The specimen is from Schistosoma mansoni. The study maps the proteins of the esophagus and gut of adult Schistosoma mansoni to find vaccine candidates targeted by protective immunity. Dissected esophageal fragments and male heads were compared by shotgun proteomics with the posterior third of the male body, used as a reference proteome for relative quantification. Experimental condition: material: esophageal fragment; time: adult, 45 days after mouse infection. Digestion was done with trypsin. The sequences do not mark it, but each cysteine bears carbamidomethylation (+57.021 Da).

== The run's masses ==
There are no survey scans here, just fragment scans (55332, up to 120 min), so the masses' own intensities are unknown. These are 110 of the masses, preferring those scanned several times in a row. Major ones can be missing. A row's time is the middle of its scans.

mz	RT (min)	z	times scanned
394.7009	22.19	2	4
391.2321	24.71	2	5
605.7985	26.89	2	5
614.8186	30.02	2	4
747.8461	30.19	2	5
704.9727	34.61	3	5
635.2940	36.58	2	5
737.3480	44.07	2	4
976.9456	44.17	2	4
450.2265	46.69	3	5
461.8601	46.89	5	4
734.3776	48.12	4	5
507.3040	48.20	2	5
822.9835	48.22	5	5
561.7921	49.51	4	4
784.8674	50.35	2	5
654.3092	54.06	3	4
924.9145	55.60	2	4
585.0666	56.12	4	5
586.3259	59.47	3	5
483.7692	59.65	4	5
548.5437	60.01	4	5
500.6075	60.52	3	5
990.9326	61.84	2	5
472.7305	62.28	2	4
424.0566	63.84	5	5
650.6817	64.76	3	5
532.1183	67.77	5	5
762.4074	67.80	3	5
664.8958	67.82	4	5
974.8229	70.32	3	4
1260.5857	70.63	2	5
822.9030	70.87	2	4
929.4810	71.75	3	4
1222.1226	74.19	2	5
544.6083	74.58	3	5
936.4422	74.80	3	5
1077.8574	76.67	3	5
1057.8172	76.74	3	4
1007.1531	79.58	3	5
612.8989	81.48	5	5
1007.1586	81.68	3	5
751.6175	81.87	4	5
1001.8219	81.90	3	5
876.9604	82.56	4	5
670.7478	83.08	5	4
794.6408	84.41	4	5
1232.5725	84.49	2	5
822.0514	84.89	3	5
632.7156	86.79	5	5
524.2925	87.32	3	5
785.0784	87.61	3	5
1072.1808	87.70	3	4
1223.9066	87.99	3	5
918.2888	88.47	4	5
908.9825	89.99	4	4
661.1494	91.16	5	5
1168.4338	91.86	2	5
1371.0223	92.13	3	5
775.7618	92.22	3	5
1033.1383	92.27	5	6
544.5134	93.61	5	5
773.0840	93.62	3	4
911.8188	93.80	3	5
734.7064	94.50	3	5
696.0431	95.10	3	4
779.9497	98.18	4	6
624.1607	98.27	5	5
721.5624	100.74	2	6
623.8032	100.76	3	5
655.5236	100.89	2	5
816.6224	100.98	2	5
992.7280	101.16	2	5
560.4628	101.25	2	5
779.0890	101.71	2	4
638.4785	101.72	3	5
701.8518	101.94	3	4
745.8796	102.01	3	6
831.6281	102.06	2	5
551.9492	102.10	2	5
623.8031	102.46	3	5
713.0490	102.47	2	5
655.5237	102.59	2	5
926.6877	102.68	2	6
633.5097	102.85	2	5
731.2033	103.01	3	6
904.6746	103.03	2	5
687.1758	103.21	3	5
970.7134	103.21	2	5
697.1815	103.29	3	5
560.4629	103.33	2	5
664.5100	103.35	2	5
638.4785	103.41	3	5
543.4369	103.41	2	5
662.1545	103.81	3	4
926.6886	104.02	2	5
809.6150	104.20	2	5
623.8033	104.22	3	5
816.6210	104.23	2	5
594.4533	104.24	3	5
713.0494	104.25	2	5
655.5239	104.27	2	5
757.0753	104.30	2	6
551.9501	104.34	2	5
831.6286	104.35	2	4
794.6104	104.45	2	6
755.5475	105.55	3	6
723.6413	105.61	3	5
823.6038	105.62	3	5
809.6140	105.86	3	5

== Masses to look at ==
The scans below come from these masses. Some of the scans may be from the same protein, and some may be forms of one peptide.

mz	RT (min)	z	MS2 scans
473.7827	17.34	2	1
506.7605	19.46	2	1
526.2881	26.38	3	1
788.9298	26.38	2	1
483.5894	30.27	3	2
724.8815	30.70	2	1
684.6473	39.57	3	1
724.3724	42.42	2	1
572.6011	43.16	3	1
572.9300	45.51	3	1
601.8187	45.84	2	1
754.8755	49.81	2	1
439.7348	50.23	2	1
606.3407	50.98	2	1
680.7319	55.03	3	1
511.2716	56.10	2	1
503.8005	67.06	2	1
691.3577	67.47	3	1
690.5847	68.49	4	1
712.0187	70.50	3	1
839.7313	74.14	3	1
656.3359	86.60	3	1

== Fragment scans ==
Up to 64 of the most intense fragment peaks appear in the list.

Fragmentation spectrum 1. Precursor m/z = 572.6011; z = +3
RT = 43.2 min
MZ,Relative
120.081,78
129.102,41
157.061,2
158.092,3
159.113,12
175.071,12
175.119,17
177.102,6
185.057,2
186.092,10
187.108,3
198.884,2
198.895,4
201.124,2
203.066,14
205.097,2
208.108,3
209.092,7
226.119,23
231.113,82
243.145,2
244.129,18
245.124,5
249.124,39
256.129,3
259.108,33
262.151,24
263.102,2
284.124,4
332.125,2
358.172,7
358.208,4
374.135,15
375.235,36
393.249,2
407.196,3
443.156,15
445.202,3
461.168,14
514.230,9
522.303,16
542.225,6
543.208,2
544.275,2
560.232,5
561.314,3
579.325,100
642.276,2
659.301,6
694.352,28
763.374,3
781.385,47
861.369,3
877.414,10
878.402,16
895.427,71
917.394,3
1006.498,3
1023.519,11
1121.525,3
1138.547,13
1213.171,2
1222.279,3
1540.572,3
Peptide call: EFDSVDKNSDGFLSR
Certainty: 0.99
Alternative assignments: n/a
From: 16 kDa calcium-binding protein (A0A5K4F4R6)
Fragment ions:
| m/z | ion |
|---|---|
| 579.33 | y5 |
| 120.08 | imm F |
| 895.43 | y8 |
| 781.39 | y7 |
| 249.12 | a2 |
| 375.24 | y3 |
| 259.11 | b2-H2O |
| 694.35 | y6 |
| 262.15 | y2 |
| 244.13 | int DK |
| 175.12 | y1 |
| 878.40 | y8-NH3 |
| 522.30 | y4 |
| 374.14 | b3-H2O |
| 203.07 | int DS |
| 461.17 | b4-H2O |
| 1138.55 | y10 |
| 175.07 | int DS-CO |
| 159.11 | int SV-CO |
| 1023.52 | y9 |
| 877.41 | y8-H2O |
| 358.17 | int DKN |
| 177.10 | int GF-CO |
| 245.12 | y2-NH3 |
| 560.23 | b5-H2O |
| 358.21 | y3-NH3 |
| 187.11 | int SV |
| 917.39 | b8-H2O |
| 1121.53 | y10-NH3 |
| 763.37 | y7-H2O |
| 561.31 | y5-H2O |
| 445.20 | int DKNS |
| 1006.50 | y9-NH3 |
| 158.09 | y1-NH3 |
| 185.06 | int DS-H2O |
| 201.12 | int LS |
| 263.10 | int FD |
| 243.15 | int KN |
| 205.10 | int GF |

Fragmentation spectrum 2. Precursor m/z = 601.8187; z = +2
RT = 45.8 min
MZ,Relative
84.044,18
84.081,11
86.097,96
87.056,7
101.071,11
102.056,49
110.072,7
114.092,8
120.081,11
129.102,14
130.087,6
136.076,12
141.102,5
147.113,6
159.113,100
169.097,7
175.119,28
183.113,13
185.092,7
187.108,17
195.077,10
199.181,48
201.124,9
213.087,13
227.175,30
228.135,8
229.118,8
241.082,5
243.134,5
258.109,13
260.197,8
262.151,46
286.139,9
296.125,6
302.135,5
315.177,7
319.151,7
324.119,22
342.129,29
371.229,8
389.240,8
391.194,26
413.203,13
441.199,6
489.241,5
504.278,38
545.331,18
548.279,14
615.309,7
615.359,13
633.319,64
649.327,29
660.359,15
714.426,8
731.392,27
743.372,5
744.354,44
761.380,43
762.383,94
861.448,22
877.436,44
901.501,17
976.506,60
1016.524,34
Peptide call: SVDGLADGVELK
Certainty: 0.99
Alternative assignments: n/a
From: Clu domain-containing protein (A0A5K4FAK0)
Fragment ions:
| m/z | ion |
|---|---|
| 159.11 | a2 |
| 86.10 | imm L/I |
| 102.06 | imm E |
| 1016.52 | y10 |
| 731.39 | y7 |
| 545.33 | y5 |
| 84.04 | imm E-H2O |
| 187.11 | b2 |
| 901.50 | y9 |
| 660.36 | y6 |
| 129.10 | y1-H2O |
| 84.08 | imm K-NH3 |
| 286.14 | int DGL |
| 371.23 | y3-H2O |
| 389.24 | y3 |
| 260.20 | y2 |
| 169.10 | b2-H2O |
| 130.09 | y1-NH3 |
| 147.11 | y1 |
| 302.14 | b3 |

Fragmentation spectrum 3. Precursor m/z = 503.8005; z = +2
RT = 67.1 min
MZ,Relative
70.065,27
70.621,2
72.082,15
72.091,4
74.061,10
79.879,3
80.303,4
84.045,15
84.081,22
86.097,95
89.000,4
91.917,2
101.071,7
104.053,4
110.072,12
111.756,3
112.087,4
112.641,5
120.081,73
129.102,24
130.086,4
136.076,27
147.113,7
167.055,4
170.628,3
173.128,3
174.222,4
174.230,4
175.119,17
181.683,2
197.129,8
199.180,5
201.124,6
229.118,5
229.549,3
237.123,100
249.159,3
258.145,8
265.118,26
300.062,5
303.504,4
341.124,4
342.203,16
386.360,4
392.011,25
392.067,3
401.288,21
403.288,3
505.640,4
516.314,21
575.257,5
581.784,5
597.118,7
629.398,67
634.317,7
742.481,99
Peptide call: TYILDLLR
Certainty: 0.99
Alternative assignments: n/a
From: Clu domain-containing protein (A0A5K4FAK0)
Fragment ions:
| m/z | ion |
|---|---|
| 237.12 | a2 |
| 742.48 | y6 |
| 86.10 | imm L/I |
| 629.40 | y5 |
| 136.08 | imm Y |
| 265.12 | b2 |
| 401.29 | y3 |
| 516.31 | y4 |
| 175.12 | y1 |
| 342.20 | int ILD |
| 74.06 | a1 |
| 201.12 | int LD-CO |
| 229.12 | int LD |
| 112.09 | imm R-NH3 |

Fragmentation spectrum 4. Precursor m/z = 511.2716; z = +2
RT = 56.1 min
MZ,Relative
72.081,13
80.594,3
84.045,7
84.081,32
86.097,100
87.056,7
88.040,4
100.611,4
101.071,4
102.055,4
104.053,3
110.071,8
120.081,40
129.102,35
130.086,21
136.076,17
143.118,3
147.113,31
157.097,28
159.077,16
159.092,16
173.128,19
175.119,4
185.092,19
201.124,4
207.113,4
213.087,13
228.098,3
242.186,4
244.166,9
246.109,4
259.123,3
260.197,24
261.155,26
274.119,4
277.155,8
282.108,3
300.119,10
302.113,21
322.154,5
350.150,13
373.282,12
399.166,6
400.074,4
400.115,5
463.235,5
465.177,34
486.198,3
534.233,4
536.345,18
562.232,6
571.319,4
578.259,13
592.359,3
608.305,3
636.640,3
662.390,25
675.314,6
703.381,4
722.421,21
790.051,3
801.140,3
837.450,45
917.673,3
Peptide call: SPDWYLLK
Certainty: 0.99
Alternative assignments: n/a
From: DUF2013 domain-containing protein (A0A3Q0KL88)
Fragment ions:
| m/z | ion |
|---|---|
| 86.10 | imm L/I |
| 837.45 | y6 |
| 129.10 | y1-H2O |
| 465.18 | int DWY |
| 84.08 | imm K-NH3 |
| 147.11 | y1 |
| 157.10 | a2 |
| 260.20 | y2 |
| 722.42 | y5 |
| 130.09 | y1-NH3 |
| 302.11 | int DW |
| 185.09 | b2 |
| 536.35 | y4 |
| 136.08 | imm Y |
| 159.09 | imm W |
| 350.15 | int WY |
| 578.26 | int DWYL |
| 213.09 | int PD |
| 373.28 | y3 |
| 300.12 | b3 |
| 277.16 | int YL |
| 675.31 | int PDWYL |
| 562.23 | int PDWY |
| 399.17 | int PDW |
| 322.15 | int WY-CO |
| 463.24 | int WYL |
| 242.19 | y2-H2O |
| 274.12 | int DW-CO |
| 88.04 | imm D |
| 282.11 | b3-H2O |
| 486.20 | b4 |

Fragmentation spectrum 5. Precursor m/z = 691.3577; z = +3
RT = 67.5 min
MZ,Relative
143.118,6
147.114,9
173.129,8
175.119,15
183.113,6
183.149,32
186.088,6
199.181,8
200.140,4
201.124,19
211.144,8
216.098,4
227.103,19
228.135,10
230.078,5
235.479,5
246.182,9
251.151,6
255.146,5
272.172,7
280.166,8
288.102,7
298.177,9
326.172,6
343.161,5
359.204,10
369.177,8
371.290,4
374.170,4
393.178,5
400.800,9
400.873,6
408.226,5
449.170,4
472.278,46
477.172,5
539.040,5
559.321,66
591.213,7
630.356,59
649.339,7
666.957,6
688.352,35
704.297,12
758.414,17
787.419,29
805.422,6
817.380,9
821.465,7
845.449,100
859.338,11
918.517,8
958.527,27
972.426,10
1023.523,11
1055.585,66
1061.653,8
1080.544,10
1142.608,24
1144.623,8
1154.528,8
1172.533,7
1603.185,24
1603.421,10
Peptide call: INDTMEILSPLSQASLSPR
Certainty: 0.90
Alternative assignments: n/a
From: DUF2013 domain-containing protein (A0A3Q0KL88)
Fragment ions:
| m/z | ion |
|---|---|
| 845.45 | y8 |
| 1055.59 | y10 |
| 559.32 | y5 |
| 630.36 | y6 |
| 183.15 | int PL-CO |
| 958.53 | y9 |
| 1142.61 | y11 |
| 201.12 | int LS |
| 758.41 | y7 |
| 175.12 | y1 |
| 704.30 | b6 |
| 359.20 | y3 |
| 228.14 | b2 |
| 298.18 | int LSP |
| 817.38 | b7 |
| 211.14 | int PL |
| 173.13 | int LS-CO |
| 280.17 | y5^2 |
| 272.17 | y2 |
| 183.11 | int LS-H2O |
| 343.16 | b3 |
| 230.08 | int ND |
| 255.15 | y2-NH3 |
| 216.10 | int SQ |
| 200.14 | a2 |
| 374.17 | int SQAS |

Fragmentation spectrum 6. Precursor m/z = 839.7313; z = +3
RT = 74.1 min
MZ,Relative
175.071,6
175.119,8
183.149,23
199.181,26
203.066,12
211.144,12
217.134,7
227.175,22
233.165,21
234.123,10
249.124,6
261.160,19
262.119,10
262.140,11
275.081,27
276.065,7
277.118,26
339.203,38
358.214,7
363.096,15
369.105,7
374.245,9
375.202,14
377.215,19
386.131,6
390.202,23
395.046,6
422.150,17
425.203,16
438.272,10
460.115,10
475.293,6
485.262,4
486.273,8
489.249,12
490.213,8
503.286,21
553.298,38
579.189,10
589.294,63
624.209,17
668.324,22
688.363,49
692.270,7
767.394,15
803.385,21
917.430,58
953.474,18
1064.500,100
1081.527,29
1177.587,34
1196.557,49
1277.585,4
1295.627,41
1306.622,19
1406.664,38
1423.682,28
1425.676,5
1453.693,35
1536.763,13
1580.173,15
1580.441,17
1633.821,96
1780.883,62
Peptide call: SDCNFIFPIQVDQWVDKYDK
Certainty: 0.99
Alternative assignments: n/a
From: 16 kDa calcium-binding protein (A0A5K4F4R6)
Fragment ions:
| m/z | ion |
|---|---|
| 1064.50 | y8-NH3 |
| 1633.82 | y13 |
| 1780.88 | y14 |
| 1196.56 | y9 |
| 1295.63 | y10 |
| 1406.66 | y11-NH3 |
| 553.30 | y4 |
| 339.20 | int PIQ |
| 1081.53 | y8 |
| 1423.68 | y11 |
| 275.08 | int CN |
| 183.15 | int PI-CO |
| 668.32 | y5 |
| 233.17 | int FI-CO |
| 261.16 | int FI |
| 953.47 | y7 |
| 624.21 | b5 |
| 422.15 | int CNF |
| 425.20 | y3 |
| 767.39 | y6 |
| 363.10 | b3 |
| 375.20 | int NFI |
| 1536.76 | y12 |
| 211.14 | int PI |
| 203.07 | b2 |
| 262.14 | y2 |
| 460.12 | b4-NH3 |
| 234.12 | int NF-CO |
| 262.12 | int NF |
| 438.27 | int PIQV |
| 486.27 | int FPIQ |
| 358.21 | int IFP |
| 276.07 | int DC |
| 175.07 | a2 |
Likely also present: IIFELFNDVPDTTR/2 at m/z 840.44, with y1 175.12, b2 227.18, b3 374.25, y3 377.22, b4 503.29, y5 589.29, y6 688.36, y7 803.39, y8 917.43, y10 1177.59, y11 1306.62, y12 1453.69

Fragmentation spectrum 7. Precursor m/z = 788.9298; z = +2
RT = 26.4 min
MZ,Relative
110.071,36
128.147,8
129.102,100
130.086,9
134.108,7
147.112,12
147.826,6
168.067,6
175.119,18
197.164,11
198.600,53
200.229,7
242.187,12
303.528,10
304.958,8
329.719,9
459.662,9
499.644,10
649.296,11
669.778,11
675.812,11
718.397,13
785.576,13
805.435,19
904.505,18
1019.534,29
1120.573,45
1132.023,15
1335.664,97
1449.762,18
Peptide call: KLSQTDVSCAALRK
Certainty: 0.99
Alternative assignments: n/a
From: 16 kDa calcium-binding protein (A0A5K4F4R6)
Fragment ions:
| m/z | ion |
|---|---|
| 129.10 | y1-H2O |
| 1335.66 | y12 |
| 1120.57 | y10 |
| 1019.53 | y9 |
| 805.44 | y7 |
| 904.51 | y8 |
| 718.40 | y6 |
| 147.11 | y1 |
| 242.19 | b2 |
| 130.09 | y1-NH3 |

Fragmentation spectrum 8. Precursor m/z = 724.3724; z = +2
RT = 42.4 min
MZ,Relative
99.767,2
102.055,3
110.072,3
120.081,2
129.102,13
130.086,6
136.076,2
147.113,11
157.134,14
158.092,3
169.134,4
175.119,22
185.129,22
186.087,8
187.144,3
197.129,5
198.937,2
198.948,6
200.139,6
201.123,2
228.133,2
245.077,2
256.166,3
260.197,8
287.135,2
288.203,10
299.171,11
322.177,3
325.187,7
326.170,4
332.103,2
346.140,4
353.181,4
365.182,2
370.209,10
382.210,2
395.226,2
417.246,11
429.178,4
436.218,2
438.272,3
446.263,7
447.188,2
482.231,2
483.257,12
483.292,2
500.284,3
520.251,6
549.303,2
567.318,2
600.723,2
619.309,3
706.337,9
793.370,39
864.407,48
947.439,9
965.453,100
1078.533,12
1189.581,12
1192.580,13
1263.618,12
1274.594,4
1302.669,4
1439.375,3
Peptide call: ALANLTASSSDELR
Certainty: 0.99
Alternative assignments: n/a
From: DUF2013 domain-containing protein (A0A3Q0KL88)
Fragment ions:
| m/z | ion |
|---|---|
| 965.45 | y9 |
| 864.41 | y8 |
| 793.37 | y7 |
| 175.12 | y1 |
| 185.13 | b2 |
| 157.13 | a2 |
| 1192.58 | y11 |
| 1263.62 | y12 |
| 1078.53 | y10 |
| 299.17 | int LAN |
| 417.25 | y3 |
| 370.21 | b4 |
| 288.20 | y2 |
| 706.34 | y6 |
| 947.44 | y9-H2O |
| 186.09 | int AN |
| 200.14 | int NL-CO |
| 353.18 | b4-NH3 |
| 256.17 | b3 |
| 102.06 | imm E |
| 158.09 | y1-NH3 |
| 619.31 | y5 |
| 483.29 | b5 |
| 567.32 | b6-NH3 |
| 245.08 | int DE |
| 228.13 | int NL |
Likely also present: RFTDVPSTVGELK/2 at m/z 724.89, with y1 147.11, y2 260.20, y4 446.26, b4 520.25, b11 1189.58, b12 1302.67

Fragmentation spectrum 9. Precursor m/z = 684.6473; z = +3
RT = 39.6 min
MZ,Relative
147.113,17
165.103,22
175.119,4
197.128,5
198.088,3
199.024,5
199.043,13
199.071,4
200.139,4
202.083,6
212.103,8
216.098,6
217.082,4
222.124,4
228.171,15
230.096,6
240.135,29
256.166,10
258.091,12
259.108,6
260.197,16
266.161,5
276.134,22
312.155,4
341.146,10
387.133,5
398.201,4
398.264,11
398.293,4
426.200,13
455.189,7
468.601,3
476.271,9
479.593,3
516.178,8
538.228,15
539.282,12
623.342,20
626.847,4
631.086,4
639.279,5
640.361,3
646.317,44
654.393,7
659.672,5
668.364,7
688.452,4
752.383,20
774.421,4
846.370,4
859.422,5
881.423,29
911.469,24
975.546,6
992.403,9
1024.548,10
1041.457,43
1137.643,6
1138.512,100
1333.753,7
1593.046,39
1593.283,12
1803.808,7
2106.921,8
Peptide call: EKPNENTTPCEEFSELK
Certainty: 0.99
Alternative assignments: n/a
From: DUF2013 domain-containing protein (A0A3Q0KL88)
Fragment ions:
| m/z | ion |
|---|---|
| 1138.51 | y9 |
| 1041.46 | y8 |
| 240.14 | b2-H2O |
| 881.42 | y7 |
| 752.38 | y6 |
| 623.34 | y5 |
| 147.11 | y1 |
| 260.20 | y2 |
| 341.15 | int PNE |
| 476.27 | y4 |
| 516.18 | int PCEE |
| 455.19 | int PNEN |
| 387.13 | int PCE |

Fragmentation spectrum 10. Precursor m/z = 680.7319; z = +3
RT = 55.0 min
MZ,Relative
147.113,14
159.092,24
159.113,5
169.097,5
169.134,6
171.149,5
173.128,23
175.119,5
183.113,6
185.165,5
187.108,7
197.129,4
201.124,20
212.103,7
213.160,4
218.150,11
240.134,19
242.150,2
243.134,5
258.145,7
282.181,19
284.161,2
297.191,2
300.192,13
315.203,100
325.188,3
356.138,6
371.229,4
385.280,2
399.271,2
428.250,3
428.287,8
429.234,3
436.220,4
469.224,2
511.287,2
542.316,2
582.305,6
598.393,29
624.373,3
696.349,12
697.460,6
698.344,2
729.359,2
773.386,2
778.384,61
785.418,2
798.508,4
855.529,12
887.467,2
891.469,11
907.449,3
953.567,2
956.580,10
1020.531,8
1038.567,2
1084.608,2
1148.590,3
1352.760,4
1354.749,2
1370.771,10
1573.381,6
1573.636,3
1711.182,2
Peptide call: ISVIEKPVSMTGTVGLIPAK
Certainty: 0.99
Alternative assignments: n/a
From: DUF2013 domain-containing protein (A0A3Q0KL88)
Fragment ions:
| m/z | ion |
|---|---|
| 315.20 | y3 |
| 598.39 | y6 |
| 173.13 | a2 |
| 201.12 | b2 |
| 240.13 | int EK-H2O |
| 282.18 | b3-H2O |
| 147.11 | y1 |
| 300.19 | b3 |
| 855.53 | y9 |
| 218.15 | y2 |
| 1370.77 | y14 |
| 956.58 | y10 |
| 428.29 | y4 |
| 187.11 | int SV |
| 258.15 | int EK |
| 169.13 | int PV-CO |
| 183.11 | b2-H2O |
| 697.46 | y7 |
| 243.13 | int IE |
| 185.17 | int VI-CO |
| 169.10 | int PA |
| 159.11 | int SV-CO |
| 197.13 | int PV |
| 371.23 | int IEK |
| 798.51 | y8 |
| 1352.76 | y14-H2O |
| 213.16 | int VI |
| 429.23 | int SVIE |
| 542.32 | b5 |
| 1084.61 | b10 |
| 297.19 | y3-H2O |
| 953.57 | b9 |
| 284.16 | int PVS |
Likely also present: SMHLLNPNLQIPNGYATR/3 at m/z 680.36, with y1 175.12, b3 356.14, b4 469.22, b5 582.31, b6 696.35, y7 778.38, y8 891.47, b8 907.45, b9 1020.53, b10 1148.59

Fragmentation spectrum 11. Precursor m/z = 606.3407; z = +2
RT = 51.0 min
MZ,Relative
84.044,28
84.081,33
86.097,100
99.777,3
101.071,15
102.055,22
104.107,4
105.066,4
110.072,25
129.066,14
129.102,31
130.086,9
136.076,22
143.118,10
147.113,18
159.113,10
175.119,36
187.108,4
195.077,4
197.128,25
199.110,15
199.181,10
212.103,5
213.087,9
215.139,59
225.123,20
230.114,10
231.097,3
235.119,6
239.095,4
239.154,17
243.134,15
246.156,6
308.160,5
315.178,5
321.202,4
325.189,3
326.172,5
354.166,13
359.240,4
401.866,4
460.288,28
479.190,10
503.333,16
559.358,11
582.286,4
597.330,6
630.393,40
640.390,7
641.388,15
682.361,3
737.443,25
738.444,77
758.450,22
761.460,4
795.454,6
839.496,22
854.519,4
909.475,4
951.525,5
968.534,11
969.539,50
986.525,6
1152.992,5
Peptide call: (pyro)-QLTQQAVTIAR
Certainty: 0.99
Alternative assignments: n/a
From: Clu domain-containing protein (A0A5K4FAK0)
Fragment ions:
| m/z | ion |
|---|---|
| 86.10 | imm L/I |
| 969.54 | y9-H2O |
| 630.39 | y6 |
| 175.12 | y1 |
| 84.04 | a1 |
| 460.29 | y4 |
| 197.13 | a2 |
| 758.45 | y7 |
| 225.12 | b2 |
| 101.07 | imm Q |
| 559.36 | y5 |
| 246.16 | y2 |
| 597.33 | parent-H2O^2 |
| 326.17 | b3 |
| 308.16 | b3-H2O |
| 359.24 | y3 |
| 582.29 | b5 |

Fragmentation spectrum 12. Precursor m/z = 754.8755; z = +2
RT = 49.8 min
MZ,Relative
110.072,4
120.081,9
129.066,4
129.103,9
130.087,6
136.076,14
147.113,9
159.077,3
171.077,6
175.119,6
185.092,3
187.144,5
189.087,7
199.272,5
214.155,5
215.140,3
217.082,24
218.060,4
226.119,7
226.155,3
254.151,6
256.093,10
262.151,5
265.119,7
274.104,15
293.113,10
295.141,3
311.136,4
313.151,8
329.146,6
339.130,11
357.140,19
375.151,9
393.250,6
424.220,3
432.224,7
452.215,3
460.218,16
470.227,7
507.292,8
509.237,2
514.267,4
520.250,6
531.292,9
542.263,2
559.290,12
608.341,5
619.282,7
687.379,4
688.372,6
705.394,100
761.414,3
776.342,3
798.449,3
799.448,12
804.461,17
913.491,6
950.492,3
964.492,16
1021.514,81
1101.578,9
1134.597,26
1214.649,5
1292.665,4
Peptide call: TDGTLGCVPTNFVK
Certainty: 0.99
Alternative assignments: n/a
From: DUF2013 domain-containing protein (A0A3Q0KL88)
Fragment ions:
| m/z | ion |
|---|---|
| 705.39 | y6 |
| 1021.51 | y9 |
| 1134.60 | y10 |
| 217.08 | b2 |
| 357.14 | b4-H2O |
| 804.46 | y7 |
| 964.49 | y8 |
| 460.22 | int PTNF |
| 274.10 | b3 |
| 559.29 | y10-NH3^2 |
| 256.09 | b3-H2O |
| 129.10 | y1-H2O |
| 120.08 | imm F |
| 375.15 | b4 |
| 147.11 | y1 |
| 313.15 | int PTN |
| 507.29 | y4 |
| 470.23 | b5-H2O |
| 189.09 | a2 |
| 688.37 | y6-NH3 |
| 130.09 | y1-NH3 |
| 393.25 | y3 |
| 187.14 | int TL-CO |
| 608.34 | y5 |
| 218.06 | int GC |
| 1292.67 | y12 |
| 687.38 | y6-H2O |
| 295.14 | int PTN-H2O |
| 159.08 | int GT |
| 215.14 | int TL |

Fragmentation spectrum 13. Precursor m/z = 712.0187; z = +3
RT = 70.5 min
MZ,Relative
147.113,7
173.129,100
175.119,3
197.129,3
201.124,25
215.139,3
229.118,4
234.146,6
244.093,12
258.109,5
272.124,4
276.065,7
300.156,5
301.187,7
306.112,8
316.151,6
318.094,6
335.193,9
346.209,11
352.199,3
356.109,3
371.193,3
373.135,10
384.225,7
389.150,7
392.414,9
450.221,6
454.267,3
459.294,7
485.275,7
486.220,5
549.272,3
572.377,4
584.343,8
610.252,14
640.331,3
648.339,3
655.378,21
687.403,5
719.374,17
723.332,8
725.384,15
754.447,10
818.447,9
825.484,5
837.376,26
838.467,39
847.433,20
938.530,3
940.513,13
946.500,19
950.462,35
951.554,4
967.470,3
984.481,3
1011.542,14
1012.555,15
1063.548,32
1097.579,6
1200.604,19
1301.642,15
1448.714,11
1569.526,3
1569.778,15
Peptide call: SLDQELFTHLINLCDTSK
Certainty: 0.99
Alternative assignments: n/a
From: DUF2013 domain-containing protein (A0A3Q0KL88)
Fragment ions:
| m/z | ion |
|---|---|
| 173.13 | a2 |
| 950.46 | y8 |
| 1063.55 | y9 |
| 837.38 | y7 |
| 201.12 | b2 |
| 1200.60 | y10 |
| 1301.64 | y11 |
| 610.25 | y5 |
| 244.09 | int DQ |
| 1448.71 | y12 |
| 373.14 | int DQE |
| 335.19 | y3 |
| 723.33 | y6 |
| 147.11 | y1 |
| 389.15 | int LCD |
| 276.07 | int CD |
| 316.15 | b3 |
| 234.15 | y2 |
| 450.22 | y4 |
| 486.22 | int LDQE |
| 258.11 | int QE |
| 229.12 | int LD |
| 967.47 | y16^2 |
| 371.19 | int QEL |
| 640.33 | b11-H2O^2 |
| 352.20 | int THL |
Likely also present: ITESGGLVSDDIVCDLIAQK/3 at m/z 711.70, with b2 215.14, y3 346.21, y4 459.29, y5 572.38, y6 687.40, y7 847.43, y8 946.50

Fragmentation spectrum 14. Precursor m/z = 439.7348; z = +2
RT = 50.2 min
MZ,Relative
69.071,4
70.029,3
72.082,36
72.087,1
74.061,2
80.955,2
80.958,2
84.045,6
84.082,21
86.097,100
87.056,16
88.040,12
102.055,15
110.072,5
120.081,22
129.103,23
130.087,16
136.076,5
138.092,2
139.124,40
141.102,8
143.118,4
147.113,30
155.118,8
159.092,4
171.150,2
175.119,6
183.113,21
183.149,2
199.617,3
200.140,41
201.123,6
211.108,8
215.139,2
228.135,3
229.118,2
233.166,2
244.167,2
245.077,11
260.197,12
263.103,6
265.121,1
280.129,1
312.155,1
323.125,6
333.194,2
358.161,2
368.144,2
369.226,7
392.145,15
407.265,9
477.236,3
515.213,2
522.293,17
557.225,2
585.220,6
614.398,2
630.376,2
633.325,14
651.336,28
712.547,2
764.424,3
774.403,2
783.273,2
Peptide call: NLEDFIK
Certainty: 0.99
Alternative assignments: n/a
From: DUF2013 domain-containing protein (A0A3Q0KL88)
Fragment ions:
| m/z | ion |
|---|---|
| 86.10 | imm L/I |
| 200.14 | a2 |
| 147.11 | y1 |
| 651.34 | y5 |
| 129.10 | y1-H2O |
| 120.08 | imm F |
| 84.08 | imm K-NH3 |
| 522.29 | y4 |
| 87.06 | a1 |
| 130.09 | y1-NH3 |
| 102.06 | imm E |
| 392.15 | int EDF |
| 633.33 | y5-H2O |
| 88.04 | imm D |
| 260.20 | y2 |
| 245.08 | int ED |
| 407.27 | y3 |
| 211.11 | b2-NH3 |
| 84.05 | imm E-H2O |
| 263.10 | int DF |
| 764.42 | y6 |
| 228.14 | b2 |
| 358.16 | int LED |

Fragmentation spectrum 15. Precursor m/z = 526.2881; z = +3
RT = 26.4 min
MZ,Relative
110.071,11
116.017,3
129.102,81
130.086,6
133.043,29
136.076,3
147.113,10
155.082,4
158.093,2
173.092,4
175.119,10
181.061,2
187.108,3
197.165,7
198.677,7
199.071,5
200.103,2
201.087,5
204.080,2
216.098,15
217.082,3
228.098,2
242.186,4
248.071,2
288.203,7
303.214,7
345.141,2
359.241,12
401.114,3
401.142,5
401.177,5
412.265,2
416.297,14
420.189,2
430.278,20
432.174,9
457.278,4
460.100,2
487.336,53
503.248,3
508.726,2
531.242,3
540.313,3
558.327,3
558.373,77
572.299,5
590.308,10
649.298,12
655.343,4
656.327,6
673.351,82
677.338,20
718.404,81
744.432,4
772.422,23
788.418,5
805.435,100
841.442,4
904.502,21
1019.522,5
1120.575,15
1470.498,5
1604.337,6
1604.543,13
The same neutral mass as scan 7, in a different charge state and at about the same time. Recurring here: scan 7's b2, y1, y6, y7, y8, y9 and y10.
Peptide call: KLSQTDVSCAALRK
Certainty: 0.99
Alternative assignments: n/a
From: 16 kDa calcium-binding protein (A0A5K4F4R6)
Fragment ions:
| m/z | ion |
|---|---|
| 805.44 | y7 |
| 673.35 | b6 |
| 129.10 | y1-H2O |
| 718.40 | y6 |
| 558.37 | y5 |
| 487.34 | y4 |
| 133.04 | imm C(cam) |
| 772.42 | b7 |
| 904.50 | y8 |
| 216.10 | int SQ |
| 1120.58 | y10 |
| 416.30 | y3 |
| 147.11 | y1 |
| 432.17 | int SQTD |
| 303.21 | y2 |
| 130.09 | y1-NH3 |
| 656.33 | b6-NH3 |
| 1019.52 | y9 |
| 199.07 | int TD-H2O |
| 788.42 | y7-NH3 |
| 457.28 | b4 |
| 242.19 | b2 |
| 841.44 | b8-H2O |
| 655.34 | b6-H2O |
| 187.11 | int VS |
| 558.33 | b5 |
| 540.31 | b5-H2O |
| 217.08 | int TD |
| 345.14 | int QTD |
| 412.27 | int AALR |
| 248.07 | int SC |

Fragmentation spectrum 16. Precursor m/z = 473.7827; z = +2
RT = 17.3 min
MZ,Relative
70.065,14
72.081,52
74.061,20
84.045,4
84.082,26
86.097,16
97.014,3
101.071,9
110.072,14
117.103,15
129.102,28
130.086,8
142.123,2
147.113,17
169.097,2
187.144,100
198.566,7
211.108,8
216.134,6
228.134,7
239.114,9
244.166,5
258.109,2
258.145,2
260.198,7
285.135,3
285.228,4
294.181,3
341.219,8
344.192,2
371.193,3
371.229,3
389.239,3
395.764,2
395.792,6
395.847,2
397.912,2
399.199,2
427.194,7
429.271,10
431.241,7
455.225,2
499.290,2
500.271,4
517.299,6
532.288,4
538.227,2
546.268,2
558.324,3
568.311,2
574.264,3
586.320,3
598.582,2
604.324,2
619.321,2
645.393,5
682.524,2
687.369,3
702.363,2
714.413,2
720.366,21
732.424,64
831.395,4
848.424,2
Peptide call: TISKQELK
Certainty: 0.99
Alternative assignments: n/a
From: 16 kDa calcium-binding protein (A0A5K4F4R6)
Fragment ions:
| m/z | ion |
|---|---|
| 187.14 | a2 |
| 732.42 | y6 |
| 129.10 | y1-H2O |
| 84.08 | imm K-NH3 |
| 74.06 | a1 |
| 147.11 | y1 |
| 86.10 | imm L/I |
| 101.07 | imm Q |
| 130.09 | y1-NH3 |
| 260.20 | y2 |
| 517.30 | y4 |
| 216.13 | int SK |
| 645.39 | y5 |
| 84.05 | imm E-H2O |
| 500.27 | y4-NH3 |
| 687.37 | b6 |
| 558.32 | b5 |
| 371.19 | int QEL |
| 389.24 | y3 |
| 371.23 | y3-H2O |
| 714.41 | y6-H2O |
| 258.11 | int QE |
| 499.29 | y4-H2O |
| 344.19 | b6^2 |
Likely also present: VQTSTHFK/2 at m/z 474.25, with b2 228.13, y2 294.18, y3 431.24, y4 532.29, y5 619.32, y6 720.37, y7 848.42

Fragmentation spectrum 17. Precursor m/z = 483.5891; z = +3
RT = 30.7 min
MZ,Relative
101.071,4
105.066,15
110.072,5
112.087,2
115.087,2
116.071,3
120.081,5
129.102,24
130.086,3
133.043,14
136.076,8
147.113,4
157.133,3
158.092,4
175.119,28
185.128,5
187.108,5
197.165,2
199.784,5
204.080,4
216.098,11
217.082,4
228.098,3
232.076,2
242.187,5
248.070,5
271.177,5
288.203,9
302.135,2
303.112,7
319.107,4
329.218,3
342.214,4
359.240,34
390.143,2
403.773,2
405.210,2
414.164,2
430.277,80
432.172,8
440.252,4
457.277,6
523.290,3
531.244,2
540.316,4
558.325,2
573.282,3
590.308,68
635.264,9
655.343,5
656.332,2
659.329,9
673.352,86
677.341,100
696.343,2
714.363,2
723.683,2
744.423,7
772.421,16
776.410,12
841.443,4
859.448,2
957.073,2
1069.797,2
Compared with scan 15, this peptide measures about 128.10 Da lighter. The peaks in common include that scan's b2, b4, b5, b6 and b7. Moved by the same mass: scan 15's y2 to 175.12 (y1 here), y3 to 288.20 (y2 here), y4 to 359.24 (y3 here), y5 to 430.28 (y4 here), y6 to 590.31 (y5 here).
Peptide call: KLSQTDVSCAALR
Certainty: 0.99
Alternative assignments: n/a
From: 16 kDa calcium-binding protein (A0A5K4F4R6)
Fragment ions:
| m/z | ion |
|---|---|
| 677.34 | y6 |
| 673.35 | b6 |
| 430.28 | y4 |
| 590.31 | y5 |
| 359.24 | y3 |
| 175.12 | y1 |
| 772.42 | b7 |
| 133.04 | imm C(cam) |
| 776.41 | y7 |
| 216.10 | int SQ |
| 659.33 | y6-H2O |
| 288.20 | y2 |
| 432.17 | int SQTD |
| 303.11 | int CAA |
| 744.42 | a7 |
| 457.28 | b4 |
| 187.11 | int VS |
| 271.18 | y2-NH3 |
| 248.07 | int SC |
| 655.34 | b6-H2O |
| 242.19 | b2 |
| 185.13 | int AL |
| 342.21 | y3-NH3 |
| 841.44 | b8-H2O |
| 540.32 | b5-H2O |
| 158.09 | y1-NH3 |
| 101.07 | imm Q |
| 204.08 | int CA-CO |
| 440.25 | b4-NH3 |
| 319.11 | int SCA |
| 217.08 | int TD |
| 329.22 | b3 |
| 573.28 | y5-NH3 |
| 157.13 | int AL-CO |
| 859.45 | b8 |
| 232.08 | int CA |
| 656.33 | b6-NH3 |
| 558.33 | b5 |
| 112.09 | imm R-NH3 |
| 390.14 | int SCAA |
| 302.14 | int DVS |

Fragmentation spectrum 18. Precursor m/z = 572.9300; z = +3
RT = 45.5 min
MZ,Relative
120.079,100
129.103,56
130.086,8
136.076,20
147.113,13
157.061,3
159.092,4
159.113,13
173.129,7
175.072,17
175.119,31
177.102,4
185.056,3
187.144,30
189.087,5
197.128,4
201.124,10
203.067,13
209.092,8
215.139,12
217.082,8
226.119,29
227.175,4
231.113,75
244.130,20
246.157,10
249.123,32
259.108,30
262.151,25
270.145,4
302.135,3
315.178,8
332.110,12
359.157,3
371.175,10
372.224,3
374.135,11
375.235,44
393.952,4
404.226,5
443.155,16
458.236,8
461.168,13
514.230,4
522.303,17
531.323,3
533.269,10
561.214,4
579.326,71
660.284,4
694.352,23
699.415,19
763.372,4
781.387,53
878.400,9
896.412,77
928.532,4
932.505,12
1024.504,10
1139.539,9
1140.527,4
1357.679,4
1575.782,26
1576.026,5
Against scan 1, the neutral mass is about 0.99 Da heavier. Shared peaks include that scan's y1, y2, y3, y4, y5, y6 and y7. Shifted by that mass: that scan's y8 to 896.41, y9 to 1024.50, y10 to 1139.54.
Peptide call: EFDSVDKN(deam)SDGFLSR
Certainty: 0.99
Alternative assignments: n/a
From: 16 kDa calcium-binding protein (A0A5K4F4R6)
Fragment ions:
| m/z | ion |
|---|---|
| 120.08 | imm F |
| 896.41 | y8 |
| 579.33 | y5 |
| 781.39 | y7 |
| 375.24 | y3 |
| 249.12 | a2 |
| 175.12 | y1 |
| 259.11 | b2-H2O |
| 262.15 | y2 |
| 694.35 | y6 |
| 244.13 | int DK |
| 175.07 | int DS-CO |
| 522.30 | y4 |
| 461.17 | b4-H2O |
| 203.07 | int DS |
| 374.14 | b3-H2O |
| 1024.50 | y9 |
| 201.12 | int LS |
| 1139.54 | y10 |
| 878.40 | y8-H2O |
| 173.13 | int LS-CO |
| 763.37 | y7-H2O |
| 561.21 | b10-NH3^2 |
| 185.06 | int DS-H2O |
| 359.16 | int DKN(deam) |
| 302.14 | int DSV |

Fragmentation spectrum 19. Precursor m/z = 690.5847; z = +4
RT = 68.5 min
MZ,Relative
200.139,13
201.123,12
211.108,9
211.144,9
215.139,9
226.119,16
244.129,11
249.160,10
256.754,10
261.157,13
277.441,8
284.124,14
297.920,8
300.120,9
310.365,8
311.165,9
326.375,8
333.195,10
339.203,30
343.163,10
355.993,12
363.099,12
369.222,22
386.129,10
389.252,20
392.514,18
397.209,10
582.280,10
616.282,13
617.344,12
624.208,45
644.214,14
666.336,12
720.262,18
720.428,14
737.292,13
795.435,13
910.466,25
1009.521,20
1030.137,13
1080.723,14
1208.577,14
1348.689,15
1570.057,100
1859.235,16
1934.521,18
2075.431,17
Against scan 6, the neutral mass is about 242.14 Da heavier. Shared peaks include scan 6's b3 and b5. Moved by the same mass: that scan's y4 to 795.44 (y6 here), y5 to 910.47 (y7 here), y6 to 1009.52 (y8 here).
Peptide call: SDCNFIFPIQVDQWVDKYDKNK
Certainty: 0.90
Alternative assignments: n/a
From: 16 kDa calcium-binding protein (A0A5K4F4R6)
Fragment ions:
| m/z | ion |
|---|---|
| 624.21 | b5 |
| 339.20 | int PIQ |
| 910.47 | y7 |
| 1009.52 | y8 |
| 389.25 | y3 |
| 720.26 | b6-NH3 |
| 261.16 | y2 |
| 795.44 | y6 |
| 737.29 | b6 |
| 363.10 | b3 |
| 244.13 | y2-NH3 |
| 343.16 | int QVD |

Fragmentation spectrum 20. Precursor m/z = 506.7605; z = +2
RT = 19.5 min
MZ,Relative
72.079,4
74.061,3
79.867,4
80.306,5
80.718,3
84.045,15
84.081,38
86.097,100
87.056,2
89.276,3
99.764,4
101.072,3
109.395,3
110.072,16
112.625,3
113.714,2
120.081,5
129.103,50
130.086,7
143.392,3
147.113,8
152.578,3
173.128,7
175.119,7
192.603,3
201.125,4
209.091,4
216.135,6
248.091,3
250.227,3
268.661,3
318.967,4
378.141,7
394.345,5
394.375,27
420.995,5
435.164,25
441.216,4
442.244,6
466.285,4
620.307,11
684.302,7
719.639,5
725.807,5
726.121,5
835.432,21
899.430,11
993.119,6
Peptide call: ISKNEFM(ox)K
Certainty: 0.98
Alternative assignments: n/a
From: 16 kDa calcium-binding protein (A0A5K4F4R6)
Fragment ions:
| m/z | ion |
|---|---|
| 86.10 | imm L/I |
| 129.10 | y1-H2O |
| 84.08 | imm K-NH3 |
| 835.43 | y7-CH4SO |
| 84.05 | imm E-H2O |
| 620.31 | y5-CH4SO |
| 899.43 | y7 |
| 147.11 | y1 |
| 130.09 | y1-NH3 |
| 173.13 | a2 |
| 684.30 | y5 |
| 120.08 | imm F |
| 441.22 | y3 |
| 201.13 | b2 |
| 87.06 | imm N |

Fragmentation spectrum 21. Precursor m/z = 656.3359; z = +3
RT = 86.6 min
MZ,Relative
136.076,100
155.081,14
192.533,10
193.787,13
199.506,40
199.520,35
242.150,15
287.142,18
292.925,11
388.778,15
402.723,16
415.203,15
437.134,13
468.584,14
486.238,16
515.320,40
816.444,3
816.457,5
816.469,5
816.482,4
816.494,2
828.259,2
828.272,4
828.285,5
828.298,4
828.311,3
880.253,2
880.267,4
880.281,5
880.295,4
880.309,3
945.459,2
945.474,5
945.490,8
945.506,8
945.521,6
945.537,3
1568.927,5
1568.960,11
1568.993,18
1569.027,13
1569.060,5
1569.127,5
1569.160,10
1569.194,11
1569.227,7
Peptide call: (ac)-MLQAIYPYEGPFPGTLK
Certainty: 0.90
Alternative assignments: n/a
From: DUF2013 domain-containing protein (A0A3Q0KL88)
Fragment ions:
| m/z | ion |
|---|---|
| 136.08 | imm Y |
| 515.32 | y5 |
| 287.14 | b2 |
| 486.24 | b4 |
| 415.20 | b3 |
| 945.51 | y9 |
| 816.46 | y8 |

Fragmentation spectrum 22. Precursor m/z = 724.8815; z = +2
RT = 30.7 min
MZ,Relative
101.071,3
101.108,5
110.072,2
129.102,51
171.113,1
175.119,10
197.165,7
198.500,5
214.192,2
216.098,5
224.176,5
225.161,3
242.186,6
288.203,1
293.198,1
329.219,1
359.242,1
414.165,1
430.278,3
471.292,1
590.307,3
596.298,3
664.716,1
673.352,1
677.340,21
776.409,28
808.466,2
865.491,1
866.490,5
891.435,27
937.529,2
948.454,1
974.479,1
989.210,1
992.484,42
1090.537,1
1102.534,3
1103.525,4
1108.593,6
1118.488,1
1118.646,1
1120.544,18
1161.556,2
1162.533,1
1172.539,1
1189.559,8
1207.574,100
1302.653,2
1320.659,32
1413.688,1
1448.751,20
The same neutral mass as scan 17, at another charge and at about the same time. Recurring here: that scan's b6, y1, y2, y3, y4, y5, y6 and y7.
Peptide call: KLSQTDVSCAALR
Certainty: 0.99
Alternative assignments: n/a
From: 16 kDa calcium-binding protein (A0A5K4F4R6)
Fragment ions:
| m/z | ion |
|---|---|
| 1207.57 | y11 |
| 992.48 | y9 |
| 1320.66 | y12 |
| 776.41 | y7 |
| 891.44 | y8 |
| 677.34 | y6 |
| 1448.75 | parent |
| 1120.54 | y10 |
| 175.12 | y1 |
| 1189.56 | y11-H2O |
| 242.19 | b2 |
| 101.11 | a1 |
| 224.18 | b2-H2O |
| 216.10 | int SQ |
| 1103.53 | y10-NH3 |
| 590.31 | y5 |
| 1102.53 | y10-H2O |
| 430.28 | y4 |
| 101.07 | imm Q |
| 225.16 | b2-NH3 |
| 1302.65 | y12-H2O |
| 1161.56 | b11 |
| 214.19 | a2 |
| 673.35 | b6 |
| 359.24 | y3 |
| 329.22 | b3 |
| 288.20 | y2 |
| 974.48 | y9-H2O |

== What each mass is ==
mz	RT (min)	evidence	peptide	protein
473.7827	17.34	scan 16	TISKQELK	16 kDa calcium-binding protein (A0A5K4F4R6)
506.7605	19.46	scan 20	ISKNEFM(ox)K	16 kDa calcium-binding protein (A0A5K4F4R6)
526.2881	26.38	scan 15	KLSQTDVSCAALRK	16 kDa calcium-binding protein (A0A5K4F4R6)
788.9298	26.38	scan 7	KLSQTDVSCAALRK	16 kDa calcium-binding protein (A0A5K4F4R6)
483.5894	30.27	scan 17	KLSQTDVSCAALR	16 kDa calcium-binding protein (A0A5K4F4R6)
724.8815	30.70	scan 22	KLSQTDVSCAALR	16 kDa calcium-binding protein (A0A5K4F4R6)
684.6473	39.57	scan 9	EKPNENTTPCEEFSELK	DUF2013 domain-containing protein (A0A3Q0KL88)
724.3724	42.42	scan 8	ALANLTASSSDELR	DUF2013 domain-containing protein (A0A3Q0KL88)
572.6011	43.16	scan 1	EFDSVDKNSDGFLSR	16 kDa calcium-binding protein (A0A5K4F4R6)
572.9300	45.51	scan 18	EFDSVDKN(deam)SDGFLSR	16 kDa calcium-binding protein (A0A5K4F4R6)
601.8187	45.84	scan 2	SVDGLADGVELK	Clu domain-containing protein (A0A5K4FAK0)
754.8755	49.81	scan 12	TDGTLGCVPTNFVK	DUF2013 domain-containing protein (A0A3Q0KL88)
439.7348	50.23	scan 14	NLEDFIK	DUF2013 domain-containing protein (A0A3Q0KL88)
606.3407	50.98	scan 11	(pyro)-QLTQQAVTIAR	Clu domain-containing protein (A0A5K4FAK0)
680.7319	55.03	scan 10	ISVIEKPVSMTGTVGLIPAK	DUF2013 domain-containing protein (A0A3Q0KL88)
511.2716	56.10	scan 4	SPDWYLLK	DUF2013 domain-containing protein (A0A3Q0KL88)
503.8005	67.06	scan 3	TYILDLLR	Clu domain-containing protein (A0A5K4FAK0)
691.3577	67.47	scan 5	INDTMEILSPLSQASLSPR	DUF2013 domain-containing protein (A0A3Q0KL88)
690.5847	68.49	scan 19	SDCNFIFPIQVDQWVDKYDKNK	16 kDa calcium-binding protein (A0A5K4F4R6)
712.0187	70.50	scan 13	SLDQELFTHLINLCDTSK	DUF2013 domain-containing protein (A0A3Q0KL88)
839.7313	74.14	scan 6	SDCNFIFPIQVDQWVDKYDK	16 kDa calcium-binding protein (A0A5K4F4R6)
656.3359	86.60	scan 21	(ac)-MLQAIYPYEGPFPGTLK	DUF2013 domain-containing protein (A0A3Q0KL88)

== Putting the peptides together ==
- Scans 1, 6, 7, 15, 16, 17, 18, 19, 20 and 22: 7 peptides of 16 kDa calcium-binding protein (A0A5K4F4R6). These scans cover residues 10-24, 56-63, 68-81, 93-100 and 105-126 of its 143 residues.
- Scans 2, 3 and 11: 3 peptides of Clu domain-containing protein (A0A5K4FAK0). These scans cover residues 98-109, 553-560 and 1228-1238 of its 1407 residues.
- Scans 4, 5, 8, 9, 10, 12, 13, 14 and 21: 9 peptides of DUF2013 domain-containing protein (A0A3Q0KL88). These scans cover residues 1-17, 40-53, 70-83, 98-134, 202-209, 352-369, 510-516 and 635-653 of its 676 residues.